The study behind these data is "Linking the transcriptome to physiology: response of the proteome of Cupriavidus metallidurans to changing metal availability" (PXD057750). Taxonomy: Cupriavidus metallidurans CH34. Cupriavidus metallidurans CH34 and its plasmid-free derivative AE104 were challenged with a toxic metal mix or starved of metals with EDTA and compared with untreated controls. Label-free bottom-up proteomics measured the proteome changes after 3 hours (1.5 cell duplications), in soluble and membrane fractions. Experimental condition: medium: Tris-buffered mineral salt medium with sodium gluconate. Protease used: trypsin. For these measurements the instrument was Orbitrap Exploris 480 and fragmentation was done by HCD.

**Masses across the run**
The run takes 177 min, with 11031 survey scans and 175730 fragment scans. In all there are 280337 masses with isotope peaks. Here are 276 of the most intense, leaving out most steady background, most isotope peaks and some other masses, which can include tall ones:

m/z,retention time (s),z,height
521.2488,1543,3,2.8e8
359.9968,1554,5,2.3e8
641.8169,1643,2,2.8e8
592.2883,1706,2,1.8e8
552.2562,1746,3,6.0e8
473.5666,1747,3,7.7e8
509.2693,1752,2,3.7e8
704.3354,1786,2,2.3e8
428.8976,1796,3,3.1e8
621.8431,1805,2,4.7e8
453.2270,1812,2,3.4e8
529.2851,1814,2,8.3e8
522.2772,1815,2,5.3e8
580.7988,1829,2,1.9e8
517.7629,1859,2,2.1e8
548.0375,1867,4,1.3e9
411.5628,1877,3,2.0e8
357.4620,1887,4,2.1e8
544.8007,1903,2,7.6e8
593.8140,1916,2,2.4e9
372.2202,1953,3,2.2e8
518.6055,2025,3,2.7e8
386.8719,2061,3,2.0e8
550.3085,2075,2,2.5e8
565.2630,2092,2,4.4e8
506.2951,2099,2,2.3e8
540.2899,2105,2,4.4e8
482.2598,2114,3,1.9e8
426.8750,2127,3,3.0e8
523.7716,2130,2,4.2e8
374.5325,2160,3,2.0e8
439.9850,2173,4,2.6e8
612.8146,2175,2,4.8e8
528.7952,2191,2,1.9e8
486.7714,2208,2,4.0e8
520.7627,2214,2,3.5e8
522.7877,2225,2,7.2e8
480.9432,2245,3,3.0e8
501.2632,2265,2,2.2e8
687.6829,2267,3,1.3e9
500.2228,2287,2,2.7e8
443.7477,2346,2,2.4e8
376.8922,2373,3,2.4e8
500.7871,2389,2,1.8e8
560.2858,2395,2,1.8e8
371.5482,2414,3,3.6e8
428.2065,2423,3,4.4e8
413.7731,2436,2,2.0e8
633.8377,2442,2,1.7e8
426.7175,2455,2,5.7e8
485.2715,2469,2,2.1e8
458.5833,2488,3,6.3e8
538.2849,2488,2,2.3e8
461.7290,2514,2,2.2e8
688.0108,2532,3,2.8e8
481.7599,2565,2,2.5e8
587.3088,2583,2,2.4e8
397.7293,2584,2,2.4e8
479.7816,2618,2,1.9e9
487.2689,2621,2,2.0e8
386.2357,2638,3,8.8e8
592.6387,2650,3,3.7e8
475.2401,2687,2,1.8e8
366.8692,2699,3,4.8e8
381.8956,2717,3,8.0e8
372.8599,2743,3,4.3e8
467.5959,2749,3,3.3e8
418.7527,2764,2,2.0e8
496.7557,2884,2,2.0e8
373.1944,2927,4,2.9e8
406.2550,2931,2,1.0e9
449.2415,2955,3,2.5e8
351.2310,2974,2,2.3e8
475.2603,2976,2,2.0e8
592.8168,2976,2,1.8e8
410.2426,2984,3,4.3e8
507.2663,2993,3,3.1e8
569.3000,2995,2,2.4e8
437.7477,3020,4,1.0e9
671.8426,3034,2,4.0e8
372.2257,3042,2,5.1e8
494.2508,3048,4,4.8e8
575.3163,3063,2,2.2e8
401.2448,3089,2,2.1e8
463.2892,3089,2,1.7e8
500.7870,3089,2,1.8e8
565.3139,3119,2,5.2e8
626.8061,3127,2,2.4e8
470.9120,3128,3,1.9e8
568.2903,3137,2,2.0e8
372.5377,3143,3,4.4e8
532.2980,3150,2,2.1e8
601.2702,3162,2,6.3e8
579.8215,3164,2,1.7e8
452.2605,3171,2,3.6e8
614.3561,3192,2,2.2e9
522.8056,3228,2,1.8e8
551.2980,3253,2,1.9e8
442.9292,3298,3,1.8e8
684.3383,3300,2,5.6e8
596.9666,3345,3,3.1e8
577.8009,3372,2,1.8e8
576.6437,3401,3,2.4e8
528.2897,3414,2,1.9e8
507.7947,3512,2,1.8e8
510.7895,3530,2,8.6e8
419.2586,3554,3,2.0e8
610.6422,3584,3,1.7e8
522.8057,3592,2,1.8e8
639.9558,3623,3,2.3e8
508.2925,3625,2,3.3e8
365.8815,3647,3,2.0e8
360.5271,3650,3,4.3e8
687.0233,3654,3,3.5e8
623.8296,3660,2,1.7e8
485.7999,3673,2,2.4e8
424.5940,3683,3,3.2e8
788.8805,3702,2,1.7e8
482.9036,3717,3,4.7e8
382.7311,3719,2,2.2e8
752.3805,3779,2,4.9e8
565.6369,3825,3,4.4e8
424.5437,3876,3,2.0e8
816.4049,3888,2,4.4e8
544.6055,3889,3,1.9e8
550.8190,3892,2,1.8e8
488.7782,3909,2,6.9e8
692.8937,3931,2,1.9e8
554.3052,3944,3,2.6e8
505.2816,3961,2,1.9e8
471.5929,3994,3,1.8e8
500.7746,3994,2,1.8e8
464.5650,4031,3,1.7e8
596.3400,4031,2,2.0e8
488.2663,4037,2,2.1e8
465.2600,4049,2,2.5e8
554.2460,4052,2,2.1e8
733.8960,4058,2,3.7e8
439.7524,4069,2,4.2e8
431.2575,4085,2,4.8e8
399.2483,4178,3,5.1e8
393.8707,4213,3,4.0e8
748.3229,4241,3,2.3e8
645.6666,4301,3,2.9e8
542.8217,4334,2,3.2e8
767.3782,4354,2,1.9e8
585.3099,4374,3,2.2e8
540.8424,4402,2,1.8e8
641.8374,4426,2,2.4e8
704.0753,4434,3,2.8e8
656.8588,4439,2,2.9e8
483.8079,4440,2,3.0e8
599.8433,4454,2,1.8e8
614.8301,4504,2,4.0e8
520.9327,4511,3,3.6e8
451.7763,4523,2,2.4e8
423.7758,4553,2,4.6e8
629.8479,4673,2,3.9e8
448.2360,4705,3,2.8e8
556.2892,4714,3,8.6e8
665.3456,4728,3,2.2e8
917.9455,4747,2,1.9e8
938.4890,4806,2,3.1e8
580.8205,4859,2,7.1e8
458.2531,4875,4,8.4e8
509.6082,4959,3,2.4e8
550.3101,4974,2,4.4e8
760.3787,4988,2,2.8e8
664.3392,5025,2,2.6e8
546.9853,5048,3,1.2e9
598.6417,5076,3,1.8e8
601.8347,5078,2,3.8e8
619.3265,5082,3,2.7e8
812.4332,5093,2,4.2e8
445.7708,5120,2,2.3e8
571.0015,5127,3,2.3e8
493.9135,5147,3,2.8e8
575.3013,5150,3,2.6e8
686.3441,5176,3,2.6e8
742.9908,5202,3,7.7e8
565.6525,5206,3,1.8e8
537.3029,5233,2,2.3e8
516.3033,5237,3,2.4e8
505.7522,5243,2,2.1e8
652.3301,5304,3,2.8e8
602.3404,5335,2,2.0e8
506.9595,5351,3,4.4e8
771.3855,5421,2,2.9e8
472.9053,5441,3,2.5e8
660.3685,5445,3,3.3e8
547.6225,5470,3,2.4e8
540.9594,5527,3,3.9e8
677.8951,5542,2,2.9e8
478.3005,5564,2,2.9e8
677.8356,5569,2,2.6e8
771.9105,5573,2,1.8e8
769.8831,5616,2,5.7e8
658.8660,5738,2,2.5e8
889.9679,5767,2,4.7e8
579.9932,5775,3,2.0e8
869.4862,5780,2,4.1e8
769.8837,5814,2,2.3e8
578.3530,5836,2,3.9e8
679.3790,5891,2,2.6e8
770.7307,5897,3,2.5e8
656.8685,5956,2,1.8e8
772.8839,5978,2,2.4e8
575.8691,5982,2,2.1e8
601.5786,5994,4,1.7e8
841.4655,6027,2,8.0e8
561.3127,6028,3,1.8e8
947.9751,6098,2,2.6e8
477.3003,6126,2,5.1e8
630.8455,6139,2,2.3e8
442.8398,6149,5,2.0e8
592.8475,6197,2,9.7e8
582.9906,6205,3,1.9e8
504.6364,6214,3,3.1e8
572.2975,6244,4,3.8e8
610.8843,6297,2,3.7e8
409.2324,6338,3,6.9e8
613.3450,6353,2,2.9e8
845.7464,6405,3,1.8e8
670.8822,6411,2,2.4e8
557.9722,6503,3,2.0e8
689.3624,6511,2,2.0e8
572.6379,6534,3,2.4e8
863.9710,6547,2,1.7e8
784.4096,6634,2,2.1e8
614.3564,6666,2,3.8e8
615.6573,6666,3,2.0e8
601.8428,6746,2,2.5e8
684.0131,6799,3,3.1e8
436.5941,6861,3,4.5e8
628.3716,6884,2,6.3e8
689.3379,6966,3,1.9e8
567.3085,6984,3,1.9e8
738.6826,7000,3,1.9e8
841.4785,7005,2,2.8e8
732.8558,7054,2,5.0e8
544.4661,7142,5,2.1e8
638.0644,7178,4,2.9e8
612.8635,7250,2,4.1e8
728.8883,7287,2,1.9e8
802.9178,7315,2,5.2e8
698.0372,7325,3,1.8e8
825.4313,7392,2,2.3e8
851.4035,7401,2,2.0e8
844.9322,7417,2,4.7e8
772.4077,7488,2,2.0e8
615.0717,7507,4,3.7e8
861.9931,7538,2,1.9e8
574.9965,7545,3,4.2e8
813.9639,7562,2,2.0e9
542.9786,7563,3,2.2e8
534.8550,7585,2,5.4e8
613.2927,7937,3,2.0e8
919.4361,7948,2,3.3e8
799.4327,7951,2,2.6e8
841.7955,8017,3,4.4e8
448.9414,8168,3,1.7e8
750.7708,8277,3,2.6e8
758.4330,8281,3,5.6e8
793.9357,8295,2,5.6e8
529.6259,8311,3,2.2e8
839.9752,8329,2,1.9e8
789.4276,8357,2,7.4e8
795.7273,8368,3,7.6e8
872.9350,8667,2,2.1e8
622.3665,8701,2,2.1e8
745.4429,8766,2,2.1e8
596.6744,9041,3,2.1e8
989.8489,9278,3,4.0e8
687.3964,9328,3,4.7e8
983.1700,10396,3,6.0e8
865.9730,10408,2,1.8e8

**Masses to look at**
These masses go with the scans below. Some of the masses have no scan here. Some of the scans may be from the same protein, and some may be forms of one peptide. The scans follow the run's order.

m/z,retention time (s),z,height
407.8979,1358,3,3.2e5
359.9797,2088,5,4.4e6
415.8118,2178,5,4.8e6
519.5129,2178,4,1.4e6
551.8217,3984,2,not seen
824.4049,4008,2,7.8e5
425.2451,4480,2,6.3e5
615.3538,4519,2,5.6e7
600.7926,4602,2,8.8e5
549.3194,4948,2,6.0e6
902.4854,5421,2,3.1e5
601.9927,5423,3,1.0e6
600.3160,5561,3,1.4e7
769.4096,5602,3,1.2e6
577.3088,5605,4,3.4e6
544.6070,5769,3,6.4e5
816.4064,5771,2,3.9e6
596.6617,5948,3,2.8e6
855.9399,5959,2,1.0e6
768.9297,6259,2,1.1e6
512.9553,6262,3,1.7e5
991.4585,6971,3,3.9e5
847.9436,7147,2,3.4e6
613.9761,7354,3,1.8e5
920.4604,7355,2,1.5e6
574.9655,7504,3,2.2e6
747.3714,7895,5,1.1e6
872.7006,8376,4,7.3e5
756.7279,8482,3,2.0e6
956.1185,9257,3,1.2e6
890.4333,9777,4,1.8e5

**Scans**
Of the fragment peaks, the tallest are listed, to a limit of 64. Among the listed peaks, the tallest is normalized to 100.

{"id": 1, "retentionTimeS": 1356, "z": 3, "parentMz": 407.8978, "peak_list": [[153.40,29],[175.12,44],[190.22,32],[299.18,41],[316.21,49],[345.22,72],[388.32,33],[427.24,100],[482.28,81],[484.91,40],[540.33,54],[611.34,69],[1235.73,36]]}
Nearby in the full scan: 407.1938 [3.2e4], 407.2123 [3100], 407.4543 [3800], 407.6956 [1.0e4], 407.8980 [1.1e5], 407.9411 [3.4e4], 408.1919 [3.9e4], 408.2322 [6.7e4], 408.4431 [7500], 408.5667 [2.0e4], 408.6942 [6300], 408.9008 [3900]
Assigned peaks:
y1 +R 175.12
y3 +GL 345.22
y4 +H 482.28
b3 +RAA 299.18
b4 +Q 427.24
b5 +L 540.33
Interpretation: RAAQLAEHGLR [firm, 98%]
Source protein: 2-dehydropantoate 2-reductase (panE, Q1LB47)

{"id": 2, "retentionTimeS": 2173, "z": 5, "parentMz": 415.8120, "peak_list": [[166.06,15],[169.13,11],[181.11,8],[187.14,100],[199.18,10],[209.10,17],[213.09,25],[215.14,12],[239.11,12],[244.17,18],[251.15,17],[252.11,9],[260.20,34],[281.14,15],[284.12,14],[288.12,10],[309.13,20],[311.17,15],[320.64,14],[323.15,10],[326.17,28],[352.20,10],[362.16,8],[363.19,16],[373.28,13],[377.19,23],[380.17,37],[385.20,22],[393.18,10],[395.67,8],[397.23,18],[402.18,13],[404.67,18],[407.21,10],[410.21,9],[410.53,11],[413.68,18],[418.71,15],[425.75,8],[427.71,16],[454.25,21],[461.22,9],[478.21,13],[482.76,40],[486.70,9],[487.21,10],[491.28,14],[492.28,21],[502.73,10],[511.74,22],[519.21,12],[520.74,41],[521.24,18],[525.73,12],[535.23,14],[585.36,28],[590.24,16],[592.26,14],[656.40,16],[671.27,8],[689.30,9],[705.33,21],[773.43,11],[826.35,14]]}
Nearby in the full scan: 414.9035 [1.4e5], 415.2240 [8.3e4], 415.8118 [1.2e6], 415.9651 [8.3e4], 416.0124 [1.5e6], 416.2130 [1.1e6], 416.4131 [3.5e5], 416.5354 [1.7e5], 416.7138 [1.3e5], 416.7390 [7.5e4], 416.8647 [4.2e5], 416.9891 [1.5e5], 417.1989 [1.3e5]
Assigned peaks:
y2 +IK 260.20
y3 +I 373.28
y3++ 187.14
y5 +PD 585.36
y6 +A 656.40
y7++ +H 397.23
y8++ +G 425.75
y9++ +G 454.25
y10++ +G 482.76
b2 +TI 215.14
b3 +H 352.20
b6++ +TYH 377.19
b7++ +T 427.71
b9++ +EG 520.74
b7-H2O++ 418.71
b9-H2O++ 511.74
internal-GGH 252.11
internal-APD 284.12
internal-TEG 288.12
internal-GGGH 309.13
internal-GGHA 323.15
internal-PDI 326.17
internal-HTY 402.18
Interpretation: TIHTYHTEGAGGGHAPDIIK [firm, 99%]
Source protein: Urease subunit alpha (ureC, Q1LPS9)

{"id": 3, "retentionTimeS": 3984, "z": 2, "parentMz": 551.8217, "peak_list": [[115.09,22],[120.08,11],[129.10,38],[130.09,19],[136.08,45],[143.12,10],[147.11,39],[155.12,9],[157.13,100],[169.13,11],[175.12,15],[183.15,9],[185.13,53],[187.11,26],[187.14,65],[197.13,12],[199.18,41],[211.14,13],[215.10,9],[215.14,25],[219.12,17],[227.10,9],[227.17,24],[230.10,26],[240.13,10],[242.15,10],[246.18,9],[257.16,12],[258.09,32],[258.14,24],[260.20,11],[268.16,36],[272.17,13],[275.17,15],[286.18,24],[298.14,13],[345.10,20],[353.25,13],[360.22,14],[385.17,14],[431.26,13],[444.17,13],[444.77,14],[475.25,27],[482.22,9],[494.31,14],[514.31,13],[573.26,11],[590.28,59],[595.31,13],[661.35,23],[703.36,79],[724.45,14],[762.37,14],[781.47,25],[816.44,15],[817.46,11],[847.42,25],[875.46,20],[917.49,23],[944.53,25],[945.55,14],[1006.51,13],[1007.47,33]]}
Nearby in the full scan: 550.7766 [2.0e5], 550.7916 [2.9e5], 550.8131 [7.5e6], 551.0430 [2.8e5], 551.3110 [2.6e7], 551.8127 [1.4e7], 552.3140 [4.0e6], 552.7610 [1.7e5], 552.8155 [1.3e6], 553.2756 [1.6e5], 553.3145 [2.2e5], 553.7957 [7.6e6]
Assigned peaks:
y1 +R 175.12
y2 +P 272.17
y7++ 444.77
y8++ +V 494.31
b2 +DV 215.10
b3-H2O 298.14
a2 187.11
immonium F 120.08
Interpretation: DVTFLVRPR [tentative, 45%]
Source protein: 2-dehydropantoate 2-reductase (panE, Q1LB47), if the peptide is right

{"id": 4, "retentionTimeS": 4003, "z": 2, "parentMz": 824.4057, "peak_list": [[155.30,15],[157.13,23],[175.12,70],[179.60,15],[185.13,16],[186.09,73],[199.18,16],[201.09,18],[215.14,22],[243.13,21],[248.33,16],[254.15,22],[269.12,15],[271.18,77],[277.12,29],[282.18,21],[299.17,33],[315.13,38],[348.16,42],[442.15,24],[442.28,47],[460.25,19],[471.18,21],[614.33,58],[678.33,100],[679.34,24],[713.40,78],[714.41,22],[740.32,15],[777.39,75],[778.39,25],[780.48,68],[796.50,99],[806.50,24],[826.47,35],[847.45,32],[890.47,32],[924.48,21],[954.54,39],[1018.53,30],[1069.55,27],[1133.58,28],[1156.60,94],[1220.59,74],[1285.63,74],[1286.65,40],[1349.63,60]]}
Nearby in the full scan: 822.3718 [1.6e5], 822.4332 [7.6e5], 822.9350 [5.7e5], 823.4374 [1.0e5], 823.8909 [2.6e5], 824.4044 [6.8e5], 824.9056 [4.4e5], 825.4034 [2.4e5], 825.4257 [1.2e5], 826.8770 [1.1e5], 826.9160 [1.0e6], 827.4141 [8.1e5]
Assigned peaks:
y1 +R 175.12
y6 678.33
y7 +V 777.39
y8 +I 890.47
y9 +Q 1018.53
y10 +D 1133.58
y11 +S 1220.59
y12 +E 1349.63
b3 +GGA 186.09
b4 +I 299.17
y4-CH4SO 442.28
y6-CH4SO 614.33
y7-CH4SO 713.40
y9-CH4SO 954.54
y11-CH4SO 1156.60
y12-CH4SO 1285.63
b8-H2O 740.32
a4 271.18
Interpretation: GGAIESDQIVGDM[Oxidation]LAR [firm, 99%]
Source protein: 2-dehydropantoate 2-reductase (panE, Q1LB47)

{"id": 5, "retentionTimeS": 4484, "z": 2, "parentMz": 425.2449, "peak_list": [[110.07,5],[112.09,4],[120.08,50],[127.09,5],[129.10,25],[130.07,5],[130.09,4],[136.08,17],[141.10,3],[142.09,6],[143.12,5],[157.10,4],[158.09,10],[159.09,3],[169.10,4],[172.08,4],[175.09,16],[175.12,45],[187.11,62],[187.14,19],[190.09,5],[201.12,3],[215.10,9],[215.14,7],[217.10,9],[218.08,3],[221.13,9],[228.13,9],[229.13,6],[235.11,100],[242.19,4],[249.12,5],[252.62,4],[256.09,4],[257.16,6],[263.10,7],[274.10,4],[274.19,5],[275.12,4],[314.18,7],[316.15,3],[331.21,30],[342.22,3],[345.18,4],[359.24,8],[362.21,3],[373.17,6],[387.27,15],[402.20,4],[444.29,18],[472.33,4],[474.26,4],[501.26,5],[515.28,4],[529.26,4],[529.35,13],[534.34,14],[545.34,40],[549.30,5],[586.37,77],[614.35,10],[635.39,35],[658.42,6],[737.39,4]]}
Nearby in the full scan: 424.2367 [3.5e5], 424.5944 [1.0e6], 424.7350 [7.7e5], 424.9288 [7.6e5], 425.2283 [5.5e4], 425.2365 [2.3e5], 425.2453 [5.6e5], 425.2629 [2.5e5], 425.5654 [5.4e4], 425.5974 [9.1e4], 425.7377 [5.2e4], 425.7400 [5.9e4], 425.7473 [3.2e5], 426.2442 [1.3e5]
Assigned peaks:
y1 +R 175.12
y2 +V 274.19
y3 +L 387.27
y4 +F 534.34
y5 +T 635.39
b2 +DV 215.10
b3 +T 316.15
y1-NH3 158.09
y2-NH3 257.16
a2 187.11
internal-TFL 362.21
immonium R-NH3 112.09
immonium F 120.08
Interpretation: DVTFLVR [firm, 98%]
Source protein: 2-dehydropantoate 2-reductase (panE, Q1LB47)

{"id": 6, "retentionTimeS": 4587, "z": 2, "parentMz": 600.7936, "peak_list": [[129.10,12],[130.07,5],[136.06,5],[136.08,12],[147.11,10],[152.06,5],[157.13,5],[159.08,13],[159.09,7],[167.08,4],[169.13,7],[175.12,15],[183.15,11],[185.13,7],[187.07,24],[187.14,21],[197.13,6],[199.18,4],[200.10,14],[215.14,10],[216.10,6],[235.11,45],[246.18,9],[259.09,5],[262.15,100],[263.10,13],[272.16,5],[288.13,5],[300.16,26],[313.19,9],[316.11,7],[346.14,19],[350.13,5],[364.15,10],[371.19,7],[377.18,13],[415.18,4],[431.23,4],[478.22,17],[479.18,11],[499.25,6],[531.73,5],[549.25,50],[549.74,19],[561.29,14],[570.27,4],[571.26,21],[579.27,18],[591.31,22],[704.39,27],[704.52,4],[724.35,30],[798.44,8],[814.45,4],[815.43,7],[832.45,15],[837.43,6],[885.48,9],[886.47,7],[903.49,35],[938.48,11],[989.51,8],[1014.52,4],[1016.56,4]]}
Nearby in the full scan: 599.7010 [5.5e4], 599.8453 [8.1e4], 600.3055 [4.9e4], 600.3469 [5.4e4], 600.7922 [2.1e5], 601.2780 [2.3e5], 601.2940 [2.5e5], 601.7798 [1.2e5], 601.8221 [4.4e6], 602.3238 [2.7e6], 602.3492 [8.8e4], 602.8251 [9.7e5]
Assigned peaks:
y1 +K 147.11
y2 +V 246.18
y5 +GEE 561.29
y6 +Y 724.35
y7 +I 837.43
y8 +T 938.48
b2 +DF 263.10
b3 +T 364.15
y1-H2O 129.10
b3-H2O 346.14
a2 235.11
internal-GEE 316.11
internal-YGE 350.13
internal-GEEV 415.18
internal-YGEE 479.18
immonium Y 136.08
Interpretation: DFTIYGEEVK [firm, 99%]
Source protein: Urease subunit alpha (ureC, Q1LPS9)

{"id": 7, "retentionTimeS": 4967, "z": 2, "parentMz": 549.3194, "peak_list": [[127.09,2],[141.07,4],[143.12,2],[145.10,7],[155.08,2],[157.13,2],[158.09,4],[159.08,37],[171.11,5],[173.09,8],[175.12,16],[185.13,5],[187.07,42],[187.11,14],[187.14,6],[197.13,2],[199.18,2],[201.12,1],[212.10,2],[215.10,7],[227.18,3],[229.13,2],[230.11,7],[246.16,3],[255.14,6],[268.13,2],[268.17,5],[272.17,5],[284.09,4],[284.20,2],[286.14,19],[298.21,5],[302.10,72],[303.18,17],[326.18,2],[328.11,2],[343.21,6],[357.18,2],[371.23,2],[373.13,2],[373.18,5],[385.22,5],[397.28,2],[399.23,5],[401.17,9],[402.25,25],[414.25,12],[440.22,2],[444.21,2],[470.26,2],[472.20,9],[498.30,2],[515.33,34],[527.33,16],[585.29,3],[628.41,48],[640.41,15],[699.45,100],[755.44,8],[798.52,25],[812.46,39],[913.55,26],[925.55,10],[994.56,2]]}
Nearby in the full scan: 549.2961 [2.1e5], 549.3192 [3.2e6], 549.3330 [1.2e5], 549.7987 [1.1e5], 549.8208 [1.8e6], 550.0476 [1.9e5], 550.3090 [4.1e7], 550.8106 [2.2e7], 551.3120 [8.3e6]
Assigned peaks:
y1 +R 175.12
y2 +P 272.17
y3 +A 343.21
y4 +A 414.25
y5 +L 527.33
y6 +I 640.41
y8 +GD 812.46
y9 +I 925.55
b2 +AT 173.09
y1-NH3 158.09
y2-NH3 255.14
y3-NH3 326.18
b2-H2O 155.08
b3-H2O 268.17
b5-H2O 440.22
a2 145.10
internal-IGD 286.14
internal-ILA 298.21
internal-IGDI 399.23
Interpretation: ATIGDILAAPR [firm, 99%]
Source protein: 2-dehydropantoate 2-reductase (panE, Q1LB47)

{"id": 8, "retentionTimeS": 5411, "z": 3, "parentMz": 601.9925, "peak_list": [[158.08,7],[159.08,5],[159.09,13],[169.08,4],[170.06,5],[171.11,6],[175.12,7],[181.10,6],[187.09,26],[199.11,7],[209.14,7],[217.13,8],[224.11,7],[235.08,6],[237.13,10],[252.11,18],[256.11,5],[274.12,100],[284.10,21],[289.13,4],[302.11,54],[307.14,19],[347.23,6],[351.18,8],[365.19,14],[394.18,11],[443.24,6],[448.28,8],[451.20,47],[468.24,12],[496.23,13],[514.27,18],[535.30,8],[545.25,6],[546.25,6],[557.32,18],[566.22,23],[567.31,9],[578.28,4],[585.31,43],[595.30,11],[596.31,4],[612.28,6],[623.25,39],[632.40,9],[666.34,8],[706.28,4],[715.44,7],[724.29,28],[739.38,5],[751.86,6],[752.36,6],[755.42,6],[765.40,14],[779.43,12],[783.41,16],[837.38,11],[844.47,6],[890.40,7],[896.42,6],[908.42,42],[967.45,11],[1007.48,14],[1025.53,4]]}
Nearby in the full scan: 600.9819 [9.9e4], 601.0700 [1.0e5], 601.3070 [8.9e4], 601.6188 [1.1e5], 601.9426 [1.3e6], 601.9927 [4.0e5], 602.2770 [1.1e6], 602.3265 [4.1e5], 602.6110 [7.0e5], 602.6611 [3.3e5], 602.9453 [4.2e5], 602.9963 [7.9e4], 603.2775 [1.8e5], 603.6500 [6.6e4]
Assigned peaks:
y3 +SLK 347.23
y4 +T 448.28
y6 +AL 632.40
y7 +M[Oxidation] 779.43
b4 443.24
b5 +A 514.27
b6 +A 585.31
b8 +PT 783.41
b10 +LE 1025.53
y8-CH4SO 844.47
b8-H2O 765.40
b11-NH3++ 578.28
a6 557.32
prec-NH3+++ 596.31
Interpretation: RGQTAAPTLEM[Oxidation]ALTSLK [firm, 99%]
Source protein: 2-dehydropantoate 2-reductase (panE, Q1LB47)

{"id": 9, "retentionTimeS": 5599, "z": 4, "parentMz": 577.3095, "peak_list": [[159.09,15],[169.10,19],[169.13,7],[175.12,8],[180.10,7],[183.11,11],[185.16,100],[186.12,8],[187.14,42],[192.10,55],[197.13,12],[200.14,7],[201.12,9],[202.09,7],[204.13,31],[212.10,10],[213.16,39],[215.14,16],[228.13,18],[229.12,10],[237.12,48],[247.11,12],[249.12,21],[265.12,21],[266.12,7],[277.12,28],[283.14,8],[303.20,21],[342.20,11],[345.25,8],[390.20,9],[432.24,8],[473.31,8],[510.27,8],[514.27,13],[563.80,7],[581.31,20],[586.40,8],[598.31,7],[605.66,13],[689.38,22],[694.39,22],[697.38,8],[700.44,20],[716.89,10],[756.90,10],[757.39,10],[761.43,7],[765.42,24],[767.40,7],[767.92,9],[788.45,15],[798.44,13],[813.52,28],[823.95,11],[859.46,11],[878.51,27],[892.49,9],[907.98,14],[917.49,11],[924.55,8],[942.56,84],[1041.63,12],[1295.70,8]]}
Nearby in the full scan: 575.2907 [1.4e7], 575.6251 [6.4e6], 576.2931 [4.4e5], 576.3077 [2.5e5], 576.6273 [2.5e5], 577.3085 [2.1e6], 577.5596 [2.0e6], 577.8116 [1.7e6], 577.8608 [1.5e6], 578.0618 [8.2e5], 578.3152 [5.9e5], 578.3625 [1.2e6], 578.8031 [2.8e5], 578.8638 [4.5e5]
Assigned peaks:
y2 +GK 204.13
y3 +V 303.20
y4 +E 432.24
y7 +GSI 689.38
y8 +V 788.45
y9 +E 917.49
y13 1295.70
y14++ +H 716.89
y15++ +T 767.40
y16++ +L 823.95
y17++ +A 859.46
y18++ +P 907.98
y18+++ 605.66
b2 +YT 265.12
y2-H2O 186.12
b2-H2O 247.11
a2 237.12
internal-NPA 283.14
Interpretation: YTINPALTHGIAHEVGSIEVGK [firm, 99%]
Source protein: Urease subunit alpha (ureC, Q1LPS9)
Likely co-fragmented peptide: LVELNLQVVK (2+, m/z 577.86): b2 213.16, b3 342.20, y3 345.25, y4 473.31, y6 700.44, y7 813.52, y8 942.56, y9 1041.63

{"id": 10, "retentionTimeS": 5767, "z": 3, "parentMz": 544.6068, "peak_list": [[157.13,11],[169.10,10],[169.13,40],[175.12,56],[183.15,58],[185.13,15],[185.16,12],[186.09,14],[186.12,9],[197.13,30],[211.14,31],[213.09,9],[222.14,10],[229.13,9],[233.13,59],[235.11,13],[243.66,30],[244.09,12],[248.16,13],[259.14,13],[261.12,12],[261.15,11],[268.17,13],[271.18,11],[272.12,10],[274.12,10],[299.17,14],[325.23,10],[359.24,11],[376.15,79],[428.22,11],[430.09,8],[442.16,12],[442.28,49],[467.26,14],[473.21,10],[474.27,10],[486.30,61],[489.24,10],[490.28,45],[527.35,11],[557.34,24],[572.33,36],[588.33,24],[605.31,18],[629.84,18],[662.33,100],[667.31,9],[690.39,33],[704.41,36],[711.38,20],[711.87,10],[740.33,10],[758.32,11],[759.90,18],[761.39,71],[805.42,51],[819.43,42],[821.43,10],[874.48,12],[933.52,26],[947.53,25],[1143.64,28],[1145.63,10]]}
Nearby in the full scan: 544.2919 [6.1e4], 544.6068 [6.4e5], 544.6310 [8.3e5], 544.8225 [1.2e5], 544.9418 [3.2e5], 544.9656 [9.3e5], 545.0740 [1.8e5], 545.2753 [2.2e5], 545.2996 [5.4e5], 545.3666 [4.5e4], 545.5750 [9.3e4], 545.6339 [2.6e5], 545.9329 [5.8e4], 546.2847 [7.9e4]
Relative to scan 4, this peptide measures about 16.00 Da lighter. Recurring here: that scan's b3, b4 and y1. Shifted by that mass: scan 4's y6 to 662.33, y7 to 761.39, y8 to 874.48.
Assigned peaks:
y1 +R 175.12
y3 +LA 359.24
y4 +M 490.28
y5 +D 605.31
y6 +G 662.33
y7 +V 761.39
y8 +I 874.48
y12++ 667.31
b3 +GGA 186.09
b4 +I 299.17
b5 +E 428.22
b8 +SDQ 758.32
y2-NH3 229.13
b8-H2O 740.33
a4 271.18
internal-VGD 272.12
Interpretation: GGAIESDQIVGDMLAR [firm, 99%]
Source protein: 2-dehydropantoate 2-reductase (panE, Q1LB47)

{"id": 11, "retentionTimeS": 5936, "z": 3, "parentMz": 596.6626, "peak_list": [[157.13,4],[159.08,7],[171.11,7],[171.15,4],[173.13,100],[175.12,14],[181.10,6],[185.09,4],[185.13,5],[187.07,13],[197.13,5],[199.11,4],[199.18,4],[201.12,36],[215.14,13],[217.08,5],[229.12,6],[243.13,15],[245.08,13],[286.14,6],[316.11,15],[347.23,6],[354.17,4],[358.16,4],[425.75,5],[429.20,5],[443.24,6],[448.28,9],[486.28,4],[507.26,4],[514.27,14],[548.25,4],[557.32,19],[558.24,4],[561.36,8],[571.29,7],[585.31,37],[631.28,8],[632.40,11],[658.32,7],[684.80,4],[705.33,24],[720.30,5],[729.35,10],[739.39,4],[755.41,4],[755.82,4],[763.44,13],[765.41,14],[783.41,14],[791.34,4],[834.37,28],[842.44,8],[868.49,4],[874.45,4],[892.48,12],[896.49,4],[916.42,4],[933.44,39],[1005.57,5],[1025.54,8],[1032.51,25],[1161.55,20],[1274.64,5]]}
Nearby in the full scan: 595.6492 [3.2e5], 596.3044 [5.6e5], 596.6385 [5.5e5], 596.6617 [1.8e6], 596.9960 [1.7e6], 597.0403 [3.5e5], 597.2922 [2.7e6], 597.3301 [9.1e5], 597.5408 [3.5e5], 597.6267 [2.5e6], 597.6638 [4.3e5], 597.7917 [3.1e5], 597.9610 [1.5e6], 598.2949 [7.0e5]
Compared with scan 8, the neutral mass is about 15.99 Da lighter. The peaks in common include scan 8's b4, b5, b6, b8, b10, y3, y4 and y6. Shifted by that mass: that scan's y7 to 763.44.
Assigned peaks:
y3 +SLK 347.23
y4 +T 448.28
y5 +L 561.36
y6 +A 632.40
y7 +M 763.44
y8 +E 892.48
y9 +L 1005.57
b4 443.24
b5 +A 514.27
b6 +A 585.31
b8 +PT 783.41
b9 +L 896.49
b10 +E 1025.54
b8-H2O 765.41
a5 486.28
a6 557.32
Interpretation: RGQTAAPTLEMALTSLK [firm, 99%]
Source protein: 2-dehydropantoate 2-reductase (panE, Q1LB47)

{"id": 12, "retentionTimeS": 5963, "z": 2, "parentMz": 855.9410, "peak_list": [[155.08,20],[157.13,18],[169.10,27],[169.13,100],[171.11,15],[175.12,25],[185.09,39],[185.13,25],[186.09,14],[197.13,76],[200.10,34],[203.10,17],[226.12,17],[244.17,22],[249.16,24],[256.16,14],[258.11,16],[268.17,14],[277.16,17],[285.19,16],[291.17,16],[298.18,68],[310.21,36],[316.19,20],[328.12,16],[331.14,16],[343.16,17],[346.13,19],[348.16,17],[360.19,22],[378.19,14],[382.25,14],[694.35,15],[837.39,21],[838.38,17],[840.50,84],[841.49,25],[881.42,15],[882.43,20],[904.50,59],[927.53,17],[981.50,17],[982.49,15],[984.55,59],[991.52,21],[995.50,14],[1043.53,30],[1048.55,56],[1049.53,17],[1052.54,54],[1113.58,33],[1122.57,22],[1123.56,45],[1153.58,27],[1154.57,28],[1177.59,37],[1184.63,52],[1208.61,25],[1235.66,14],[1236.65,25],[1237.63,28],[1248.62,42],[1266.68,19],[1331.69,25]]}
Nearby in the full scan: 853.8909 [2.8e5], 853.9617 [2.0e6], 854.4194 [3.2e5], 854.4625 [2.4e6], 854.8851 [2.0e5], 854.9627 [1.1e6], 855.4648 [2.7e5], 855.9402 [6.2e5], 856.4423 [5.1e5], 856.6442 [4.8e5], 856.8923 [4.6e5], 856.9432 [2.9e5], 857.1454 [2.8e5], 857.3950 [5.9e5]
Assigned peaks:
y1 +R 175.12
y6 694.35
y8 +PL 904.50
y9 +S 991.52
y10 +G 1048.55
y11 +E 1177.59
y12 +A 1248.62
b2 +TT 203.10
b3 +L 316.19
y8-CH4SO 840.50
y9-CH4SO 927.53
y10-CH4SO 984.55
y12-CH4SO 1184.63
y13-CH4SO 1331.69
b2-H2O 185.09
b3-H2O 298.18
internal-AEG 258.11
internal-FAE 348.16
Interpretation: TTLFAEGSPLTASM[Oxidation]LR [firm, 99%]
Source protein: 2-dehydropantoate 2-reductase (panE, Q1LB47)

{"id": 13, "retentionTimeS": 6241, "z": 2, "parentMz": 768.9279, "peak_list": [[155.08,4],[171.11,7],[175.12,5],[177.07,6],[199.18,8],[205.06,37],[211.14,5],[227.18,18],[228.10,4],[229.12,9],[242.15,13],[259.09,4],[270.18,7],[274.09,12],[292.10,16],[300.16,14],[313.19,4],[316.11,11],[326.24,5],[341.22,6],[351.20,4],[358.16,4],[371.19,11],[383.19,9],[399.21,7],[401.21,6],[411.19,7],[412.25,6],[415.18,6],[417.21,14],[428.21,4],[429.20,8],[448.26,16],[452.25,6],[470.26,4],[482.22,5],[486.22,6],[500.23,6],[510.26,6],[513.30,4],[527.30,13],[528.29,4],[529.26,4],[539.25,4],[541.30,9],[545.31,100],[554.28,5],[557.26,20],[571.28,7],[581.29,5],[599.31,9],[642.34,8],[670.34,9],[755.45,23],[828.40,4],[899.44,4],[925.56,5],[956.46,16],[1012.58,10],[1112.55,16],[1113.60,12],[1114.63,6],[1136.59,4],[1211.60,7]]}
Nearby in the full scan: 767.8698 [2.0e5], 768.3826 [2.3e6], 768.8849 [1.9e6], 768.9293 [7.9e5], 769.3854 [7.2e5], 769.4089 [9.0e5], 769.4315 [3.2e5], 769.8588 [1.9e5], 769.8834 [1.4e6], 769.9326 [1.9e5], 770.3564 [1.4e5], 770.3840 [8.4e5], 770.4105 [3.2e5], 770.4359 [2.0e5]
Assigned peaks:
y1 +R 175.12
y6 670.34
y8 +TG 828.40
y9 +A 899.44
y10 +G 956.46
y12 +GV 1112.55
y13 +V 1211.60
b2 +IL 227.18
b3 +V 326.24
a2 199.18
Interpretation: ILVVGVGATGGYFGAR [good, 90%]
Source protein: 2-dehydropantoate 2-reductase (panE, Q1LB47)
Likely co-fragmented peptide: M[Oxidation]GSMTSGLPLPPGFK (2+, m/z 768.38): b2 205.06, b3 292.10, y3 351.20, y4 448.26, y5 545.31, y7 755.45, y9 925.56, y10 1012.58

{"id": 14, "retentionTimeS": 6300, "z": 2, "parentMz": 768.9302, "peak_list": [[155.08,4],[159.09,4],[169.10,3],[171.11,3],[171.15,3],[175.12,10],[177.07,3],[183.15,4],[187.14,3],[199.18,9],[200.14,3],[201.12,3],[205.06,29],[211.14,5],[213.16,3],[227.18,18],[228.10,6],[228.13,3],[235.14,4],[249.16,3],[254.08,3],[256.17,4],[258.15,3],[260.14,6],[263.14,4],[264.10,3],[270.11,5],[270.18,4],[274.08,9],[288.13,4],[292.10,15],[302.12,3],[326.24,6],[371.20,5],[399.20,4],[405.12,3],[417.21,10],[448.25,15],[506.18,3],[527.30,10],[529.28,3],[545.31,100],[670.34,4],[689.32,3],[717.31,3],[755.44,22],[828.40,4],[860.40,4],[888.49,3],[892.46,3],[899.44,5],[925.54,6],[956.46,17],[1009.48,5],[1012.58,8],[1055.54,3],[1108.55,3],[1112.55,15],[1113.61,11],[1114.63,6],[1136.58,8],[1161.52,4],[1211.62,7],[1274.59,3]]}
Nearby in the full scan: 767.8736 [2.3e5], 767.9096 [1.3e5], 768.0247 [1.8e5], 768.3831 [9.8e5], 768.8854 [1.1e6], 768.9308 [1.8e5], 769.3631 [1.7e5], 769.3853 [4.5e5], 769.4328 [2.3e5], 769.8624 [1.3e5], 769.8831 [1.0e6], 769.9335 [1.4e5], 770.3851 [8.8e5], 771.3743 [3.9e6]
The same precursor as scan 13. Shared peaks include that scan's b3, y1, y6, y8, y9, y10, y12 and y13.
Assigned peaks:
y1 +R 175.12
y6 670.34
y8 +TG 828.40
y9 +A 899.44
y10 +G 956.46
y11 +V 1055.54
y12 +G 1112.55
y13 +V 1211.62
b2 +IL 227.18
b3 +V 326.24
a2 199.18
Interpretation: ILVVGVGATGGYFGAR [firm, 99%]
Source protein: 2-dehydropantoate 2-reductase (panE, Q1LB47)
Likely co-fragmented peptide: M[Oxidation]GSMTSGLPLPPGFK (2+, m/z 768.38): b2 205.06, b3 292.10, y4 448.25, y5 545.31, y7 755.44, y10 1012.58

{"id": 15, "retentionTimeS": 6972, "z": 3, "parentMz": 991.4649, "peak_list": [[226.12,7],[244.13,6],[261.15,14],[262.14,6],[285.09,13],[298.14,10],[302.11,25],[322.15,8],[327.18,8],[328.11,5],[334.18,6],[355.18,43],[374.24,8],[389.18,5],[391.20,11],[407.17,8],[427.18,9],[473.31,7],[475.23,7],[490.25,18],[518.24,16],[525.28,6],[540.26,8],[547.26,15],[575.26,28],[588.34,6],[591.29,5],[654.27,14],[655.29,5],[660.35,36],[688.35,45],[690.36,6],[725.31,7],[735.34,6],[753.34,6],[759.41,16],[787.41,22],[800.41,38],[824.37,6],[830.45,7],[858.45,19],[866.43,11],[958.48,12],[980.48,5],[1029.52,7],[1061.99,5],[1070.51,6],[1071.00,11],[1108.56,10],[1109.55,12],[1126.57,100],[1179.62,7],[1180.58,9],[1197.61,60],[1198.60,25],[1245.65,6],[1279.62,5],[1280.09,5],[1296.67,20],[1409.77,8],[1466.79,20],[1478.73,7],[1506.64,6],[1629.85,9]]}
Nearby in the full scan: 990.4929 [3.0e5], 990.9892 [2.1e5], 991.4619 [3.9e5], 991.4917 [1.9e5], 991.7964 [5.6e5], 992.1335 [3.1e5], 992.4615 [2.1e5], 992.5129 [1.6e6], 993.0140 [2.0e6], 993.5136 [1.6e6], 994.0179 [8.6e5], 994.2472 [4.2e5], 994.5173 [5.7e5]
Assigned peaks: none
Interpretation: unknown

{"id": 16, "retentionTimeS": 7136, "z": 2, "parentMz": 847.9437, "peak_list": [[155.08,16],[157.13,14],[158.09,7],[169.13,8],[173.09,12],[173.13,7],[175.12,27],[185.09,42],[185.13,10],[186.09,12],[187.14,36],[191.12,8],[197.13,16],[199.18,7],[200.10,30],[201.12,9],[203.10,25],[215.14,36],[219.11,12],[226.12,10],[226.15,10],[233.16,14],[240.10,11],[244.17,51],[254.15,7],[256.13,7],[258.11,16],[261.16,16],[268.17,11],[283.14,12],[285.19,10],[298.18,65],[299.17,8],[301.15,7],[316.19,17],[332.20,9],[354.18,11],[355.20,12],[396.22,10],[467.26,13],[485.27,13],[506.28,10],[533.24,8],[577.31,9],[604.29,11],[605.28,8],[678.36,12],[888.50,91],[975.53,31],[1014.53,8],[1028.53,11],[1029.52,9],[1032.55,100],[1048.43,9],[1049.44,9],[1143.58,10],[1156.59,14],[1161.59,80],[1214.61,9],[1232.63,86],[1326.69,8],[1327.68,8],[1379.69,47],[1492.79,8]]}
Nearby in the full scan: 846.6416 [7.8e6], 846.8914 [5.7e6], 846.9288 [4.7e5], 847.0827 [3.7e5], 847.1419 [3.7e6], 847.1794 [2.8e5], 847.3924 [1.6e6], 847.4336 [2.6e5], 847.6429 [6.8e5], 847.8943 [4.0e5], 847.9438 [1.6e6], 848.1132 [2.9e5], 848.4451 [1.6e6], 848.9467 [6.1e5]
Relative to scan 12, the neutral mass is about 15.99 Da lighter. Shared peaks include scan 12's b2, b3 and y1. Moved by the same mass: that scan's y6 to 678.36, y8 to 888.50, y9 to 975.53, y10 to 1032.55, y11 to 1161.59.
Assigned peaks:
y1 +R 175.12
y4 +SML 506.28
y5 +A 577.31
y6 +T 678.36
y8 +PL 888.50
y9 +S 975.53
y10 +G 1032.55
y11 +E 1161.59
y12 +A 1232.63
y13 +F 1379.69
y14 +L 1492.79
b2 +TT 203.10
b3 +L 316.19
y1-NH3 158.09
y10-H2O 1014.53
y11-H2O 1143.58
y12-H2O 1214.61
b2-H2O 185.09
b3-H2O 298.18
internal-TA-H2O 155.08
internal-TA 173.09
internal-TL-CO 187.14
internal-FA-CO 191.12
internal-TL-H2O 197.13
internal-TL 215.14
internal-FA 219.11
internal-AEG-H2O 240.10
internal-AEG 258.11
internal-LFA 332.20
internal-GSPL 355.20
Interpretation: TTLFAEGSPLTASMLR [firm, 99%]
Source protein: 2-dehydropantoate 2-reductase (panE, Q1LB47)

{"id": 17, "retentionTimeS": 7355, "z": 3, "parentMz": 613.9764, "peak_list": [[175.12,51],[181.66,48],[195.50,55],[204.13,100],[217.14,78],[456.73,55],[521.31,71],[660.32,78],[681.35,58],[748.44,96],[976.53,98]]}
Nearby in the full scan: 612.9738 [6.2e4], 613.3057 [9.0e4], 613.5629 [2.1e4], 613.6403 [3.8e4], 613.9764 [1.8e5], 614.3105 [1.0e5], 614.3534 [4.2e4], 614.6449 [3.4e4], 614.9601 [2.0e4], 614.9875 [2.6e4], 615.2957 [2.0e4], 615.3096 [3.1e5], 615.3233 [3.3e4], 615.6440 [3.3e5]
Assigned peaks:
y2 +GK 204.13
y5 +GFL 521.31
y7 +NI 748.44
y9 +PM 976.53
a2 217.14
internal-PMNIGF 660.32
Interpretation: MLQAADAYPMNIGFLGK [good, 90%]
Source protein: Urease subunit alpha (ureC, Q1LPS9)

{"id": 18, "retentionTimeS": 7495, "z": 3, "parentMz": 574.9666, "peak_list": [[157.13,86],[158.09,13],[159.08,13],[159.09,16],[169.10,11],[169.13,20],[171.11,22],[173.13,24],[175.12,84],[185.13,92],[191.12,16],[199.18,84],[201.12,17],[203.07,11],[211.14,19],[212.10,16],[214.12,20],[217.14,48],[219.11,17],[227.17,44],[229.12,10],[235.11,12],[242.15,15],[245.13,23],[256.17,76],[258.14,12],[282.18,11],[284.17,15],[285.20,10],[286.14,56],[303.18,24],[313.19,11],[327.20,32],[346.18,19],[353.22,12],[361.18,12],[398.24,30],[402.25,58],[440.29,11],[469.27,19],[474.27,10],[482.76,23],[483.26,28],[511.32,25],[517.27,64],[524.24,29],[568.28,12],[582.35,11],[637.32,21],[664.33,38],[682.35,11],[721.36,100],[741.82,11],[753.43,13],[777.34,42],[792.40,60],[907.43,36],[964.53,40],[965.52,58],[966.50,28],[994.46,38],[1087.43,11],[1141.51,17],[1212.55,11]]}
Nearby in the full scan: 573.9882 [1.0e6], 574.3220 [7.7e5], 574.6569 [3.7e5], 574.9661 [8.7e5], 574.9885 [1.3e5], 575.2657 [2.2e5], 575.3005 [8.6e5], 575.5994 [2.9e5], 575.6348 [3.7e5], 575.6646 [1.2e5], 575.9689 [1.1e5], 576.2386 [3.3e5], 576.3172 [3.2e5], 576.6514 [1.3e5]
Assigned peaks:
y1 +R 175.12
y2 +Q 303.18
y3 +V 402.25
y4 +D 517.27
y5 +F 664.33
y6 +G 721.36
y6++ 361.18
y7 +A 792.40
y8 +D 907.43
y9 +S 994.46
y10 +F 1141.51
y11 +A 1212.55
b2 +AL 185.13
b3 +A 256.17
b5 +LA 440.29
b6 +A 511.32
b7 +A 582.35
y1-NH3 158.09
a2 157.13
internal-AF-CO 191.12
internal-SD 203.07
internal-AAA 214.12
internal-AF 219.11
internal-FS 235.11
internal-ALAA 327.20
Interpretation: ALALAAAFSDAGFDVQR [firm, 99%]
Source protein: 2-dehydropantoate 2-reductase (panE, Q1LB47)

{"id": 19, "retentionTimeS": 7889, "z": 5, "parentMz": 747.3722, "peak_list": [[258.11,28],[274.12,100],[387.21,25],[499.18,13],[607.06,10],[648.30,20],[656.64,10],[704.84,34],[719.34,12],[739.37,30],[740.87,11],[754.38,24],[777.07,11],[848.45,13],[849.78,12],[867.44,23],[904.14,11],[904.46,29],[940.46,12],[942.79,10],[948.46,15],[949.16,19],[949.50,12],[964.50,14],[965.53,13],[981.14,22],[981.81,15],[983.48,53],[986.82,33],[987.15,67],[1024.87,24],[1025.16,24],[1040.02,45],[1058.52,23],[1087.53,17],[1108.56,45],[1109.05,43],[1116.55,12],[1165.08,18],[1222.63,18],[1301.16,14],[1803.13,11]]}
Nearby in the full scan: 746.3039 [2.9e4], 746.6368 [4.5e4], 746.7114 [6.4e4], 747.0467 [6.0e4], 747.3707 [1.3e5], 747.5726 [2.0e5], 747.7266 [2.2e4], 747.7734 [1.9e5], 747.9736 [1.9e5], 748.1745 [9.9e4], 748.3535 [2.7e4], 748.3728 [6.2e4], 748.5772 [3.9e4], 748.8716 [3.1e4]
Assigned peaks:
y7 719.34
y12++ 648.30
y13++ +L 704.84
y14++ +V 754.38
y18++ 983.48
y19++ +L 1040.02
y20++ +H 1108.56
y20+++ 739.37
y21++ +L 1165.08
y21+++ 777.07
y23+++ +TI 848.45
y24+++ +G 867.44
y26+++ +DQ 948.46
y27+++ +D 986.82
b2 +C[Carbamidomethyl]L 274.12
b3 +I 387.21
y27+++ 13C 987.15
Interpretation: C[Carbamidomethyl]LISSTLDDQGTILHLSSFHVLSFGERPSGSSER [good, 90%]
Source protein: 2-dehydropantoate 2-reductase (panE, Q1LB47)

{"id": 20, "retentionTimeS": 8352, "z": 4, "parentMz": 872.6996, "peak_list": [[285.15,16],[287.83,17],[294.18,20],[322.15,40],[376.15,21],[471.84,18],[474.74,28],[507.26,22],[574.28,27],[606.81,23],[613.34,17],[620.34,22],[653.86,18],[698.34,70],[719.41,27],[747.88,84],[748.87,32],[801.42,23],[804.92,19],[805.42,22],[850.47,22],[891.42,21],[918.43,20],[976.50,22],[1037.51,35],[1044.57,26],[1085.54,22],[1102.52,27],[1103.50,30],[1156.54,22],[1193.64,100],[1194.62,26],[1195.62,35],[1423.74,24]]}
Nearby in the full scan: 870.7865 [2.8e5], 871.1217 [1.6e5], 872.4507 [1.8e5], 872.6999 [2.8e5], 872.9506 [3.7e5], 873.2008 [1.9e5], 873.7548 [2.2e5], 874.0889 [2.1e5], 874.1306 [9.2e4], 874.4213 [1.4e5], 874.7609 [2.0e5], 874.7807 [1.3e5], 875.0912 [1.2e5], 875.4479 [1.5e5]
Assigned peaks:
y4 507.26
y5 +L 620.34
y6 +V 719.41
y10 1193.64
b3 +SPH 322.15
b8 891.42
b10 +PN 1102.52
b13++ +PPV 698.34
b14++ +V 747.88
b18++ 976.50
internal-PPV 294.18
Interpretation: SPHGDLHFPNPPVVLSEQITQPYDVVLLSC[Carbamidomethyl]K selected as M+1 [good, 90%]
Source protein: 2-dehydropantoate 2-reductase (panE, Q1LB47)

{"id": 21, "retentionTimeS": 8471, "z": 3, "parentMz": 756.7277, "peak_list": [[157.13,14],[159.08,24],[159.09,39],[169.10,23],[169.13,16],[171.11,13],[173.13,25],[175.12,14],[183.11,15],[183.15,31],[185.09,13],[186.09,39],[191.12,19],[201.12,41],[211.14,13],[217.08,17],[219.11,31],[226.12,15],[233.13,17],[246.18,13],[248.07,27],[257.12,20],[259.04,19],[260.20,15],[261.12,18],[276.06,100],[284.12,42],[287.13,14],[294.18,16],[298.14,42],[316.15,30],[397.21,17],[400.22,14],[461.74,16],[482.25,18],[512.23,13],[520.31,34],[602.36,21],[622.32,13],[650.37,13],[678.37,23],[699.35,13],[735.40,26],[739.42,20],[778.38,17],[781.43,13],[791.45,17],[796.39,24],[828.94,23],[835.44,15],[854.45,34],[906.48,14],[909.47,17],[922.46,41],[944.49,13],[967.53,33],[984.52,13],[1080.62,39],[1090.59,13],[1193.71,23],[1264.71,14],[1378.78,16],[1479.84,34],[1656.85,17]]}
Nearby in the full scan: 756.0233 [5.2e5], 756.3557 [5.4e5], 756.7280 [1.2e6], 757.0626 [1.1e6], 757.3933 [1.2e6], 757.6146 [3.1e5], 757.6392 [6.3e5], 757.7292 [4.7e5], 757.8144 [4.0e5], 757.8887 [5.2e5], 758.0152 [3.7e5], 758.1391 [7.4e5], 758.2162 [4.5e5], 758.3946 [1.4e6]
Assigned peaks:
y2 +VK 246.18
y5 +WGI 602.36
y6 +H 739.42
y7 +D 854.45
y8 +I 967.53
y9 +I 1080.62
y10 +L 1193.71
y12 +NA 1378.78
y13 +T 1479.84
b2 +DC[Carbamidomethyl] 276.06
y14-NH3++ 781.43
a2 248.07
internal-TNA 287.13
internal-VDT-H2O 298.14
internal-VDT 316.15
internal-TNAL 400.22
immonium W 159.09
Interpretation: DC[Carbamidomethyl]VDTVVTNALIIDHWGIVK [firm, 99%]
Source protein: Urease subunit alpha (ureC, Q1LPS9)

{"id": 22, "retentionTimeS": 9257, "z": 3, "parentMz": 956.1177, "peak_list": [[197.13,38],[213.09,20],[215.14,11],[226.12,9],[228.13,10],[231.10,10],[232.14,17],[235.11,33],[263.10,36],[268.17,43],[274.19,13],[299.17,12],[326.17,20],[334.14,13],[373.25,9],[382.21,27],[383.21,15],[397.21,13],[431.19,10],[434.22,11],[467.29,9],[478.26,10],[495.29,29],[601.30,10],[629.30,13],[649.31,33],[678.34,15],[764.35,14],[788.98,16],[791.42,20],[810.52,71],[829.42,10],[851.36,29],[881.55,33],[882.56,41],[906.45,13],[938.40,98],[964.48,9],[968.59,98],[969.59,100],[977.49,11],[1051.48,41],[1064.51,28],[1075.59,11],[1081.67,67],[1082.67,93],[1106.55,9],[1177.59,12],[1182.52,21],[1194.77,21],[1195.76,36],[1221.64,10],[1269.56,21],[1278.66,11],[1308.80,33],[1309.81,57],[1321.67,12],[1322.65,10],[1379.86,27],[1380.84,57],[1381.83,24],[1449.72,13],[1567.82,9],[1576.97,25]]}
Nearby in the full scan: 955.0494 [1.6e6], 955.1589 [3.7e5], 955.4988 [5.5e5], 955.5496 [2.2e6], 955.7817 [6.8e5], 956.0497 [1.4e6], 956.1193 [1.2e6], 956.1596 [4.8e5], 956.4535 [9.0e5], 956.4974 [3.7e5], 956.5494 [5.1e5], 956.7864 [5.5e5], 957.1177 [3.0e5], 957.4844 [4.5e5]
Assigned peaks:
y2 +GR 232.14
y4 +AM 434.22
y6 +SQ 649.31
y8 +SD 851.36
y9 +S 938.40
y10 +I 1051.48
y11 +M 1182.52
y12 +S 1269.56
b2 +ET 231.10
b12 1321.67
b14 +GA 1449.72
b18++ 964.48
b2-H2O 213.09
b3-H2O 326.17
b4-H2O 397.21
Interpretation: ETIAAEDILHDLGAFSMISSDSQAMGR selected as M+1 [good, 90%]
Source protein: Urease subunit alpha (ureC, Q1LPS9)

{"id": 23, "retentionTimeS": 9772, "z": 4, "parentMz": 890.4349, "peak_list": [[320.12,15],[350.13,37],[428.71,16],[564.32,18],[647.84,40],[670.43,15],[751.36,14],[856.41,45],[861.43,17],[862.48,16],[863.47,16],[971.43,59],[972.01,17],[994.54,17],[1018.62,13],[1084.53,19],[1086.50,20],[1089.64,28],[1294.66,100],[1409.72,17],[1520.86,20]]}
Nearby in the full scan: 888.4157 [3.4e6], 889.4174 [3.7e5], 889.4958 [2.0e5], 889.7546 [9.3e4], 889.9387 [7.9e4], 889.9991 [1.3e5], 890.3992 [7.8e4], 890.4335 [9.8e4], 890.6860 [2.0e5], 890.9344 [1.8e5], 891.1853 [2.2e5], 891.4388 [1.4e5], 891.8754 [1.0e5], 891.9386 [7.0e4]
Assigned peaks:
y7 856.41
y7++ 428.71
y8 +N[Deamidated] 971.43
y9 +L 1084.53
y11 +PL 1294.66
y11++ 647.84
b3 +AYD 350.13
internal-DGF 320.12
Interpretation: AYDLESAMDGFAPAMGPNTVIIPLLN[Deamidated]GMQHLDR [tentative, 60%]
Source protein: 2-dehydropantoate 2-reductase (panE, Q1LB47), if the peptide is right

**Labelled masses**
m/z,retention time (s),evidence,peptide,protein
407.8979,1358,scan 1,RAAQLAEHGLR,panE
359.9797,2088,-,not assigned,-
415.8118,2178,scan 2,TIHTYHTEGAGGGHAPDIIK,ureC
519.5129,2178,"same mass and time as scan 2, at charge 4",TIHTYHTEGAGGGHAPDIIK,ureC
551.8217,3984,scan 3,DVTFLVRPR (only a guess),"panE, if the peptide is right"
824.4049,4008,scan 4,GGAIESDQIVGDM[Oxidation]LAR,panE
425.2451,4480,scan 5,DVTFLVR,panE
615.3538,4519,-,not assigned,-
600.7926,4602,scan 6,DFTIYGEEVK,ureC
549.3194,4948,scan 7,ATIGDILAAPR,panE
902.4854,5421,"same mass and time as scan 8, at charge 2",RGQTAAPTLEM[Oxidation]ALTSLK,panE
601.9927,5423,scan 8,RGQTAAPTLEM[Oxidation]ALTSLK,panE
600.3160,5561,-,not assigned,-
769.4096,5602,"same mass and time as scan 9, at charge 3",YTINPALTHGIAHEVGSIEVGK,ureC
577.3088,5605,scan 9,YTINPALTHGIAHEVGSIEVGK,ureC
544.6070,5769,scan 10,GGAIESDQIVGDMLAR,panE
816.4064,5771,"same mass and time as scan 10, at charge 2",GGAIESDQIVGDMLAR,panE
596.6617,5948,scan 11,RGQTAAPTLEMALTSLK,panE
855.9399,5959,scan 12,TTLFAEGSPLTASM[Oxidation]LR,panE
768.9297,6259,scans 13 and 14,ILVVGVGATGGYFGAR,panE
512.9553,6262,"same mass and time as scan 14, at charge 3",ILVVGVGATGGYFGAR,panE
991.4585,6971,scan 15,not assigned,-
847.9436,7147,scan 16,TTLFAEGSPLTASMLR,panE
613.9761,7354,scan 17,MLQAADAYPMNIGFLGK,ureC
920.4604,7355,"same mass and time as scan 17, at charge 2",MLQAADAYPMNIGFLGK,ureC
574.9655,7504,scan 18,ALALAAAFSDAGFDVQR,panE
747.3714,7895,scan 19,C[Carbamidomethyl]LISSTLDDQGTILHLSSFHVLSFGERPSGSSER,panE
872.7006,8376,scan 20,SPHGDLHFPNPPVVLSEQITQPYDVVLLSC[Carbamidomethyl]K selected as M+1,panE
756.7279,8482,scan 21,DC[Carbamidomethyl]VDTVVTNALIIDHWGIVK,ureC
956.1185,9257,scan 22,ETIAAEDILHDLGAFSMISSDSQAMGR selected as M+1,ureC
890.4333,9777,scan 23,AYDLESAMDGFAPAMGPNTVIIPLLN[Deamidated]GMQHLDR (uncertain),"panE, if the peptide is right"

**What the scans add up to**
- Scans 1, 4, 5, 7, 8, 10, 11, 12, 13, 14, 16, 18, 19 and 20: 10 peptides of 2-dehydropantoate 2-reductase (panE, Q1LB47). These scans cover residues 3-18, 25-31, 34-44, 47-77, 125-175, 202-212, 245-260 and 265-297 of its 307 residues. Scans 3 and 23 may belong here too.
- Scans 2, 6, 9, 17, 21 and 22: 6 peptides of Urease subunit alpha (ureC, Q1LPS9). These scans cover residues 36-45, 65-84, 181-197, 268-287, 341-367 and 412-433 of its 572 residues.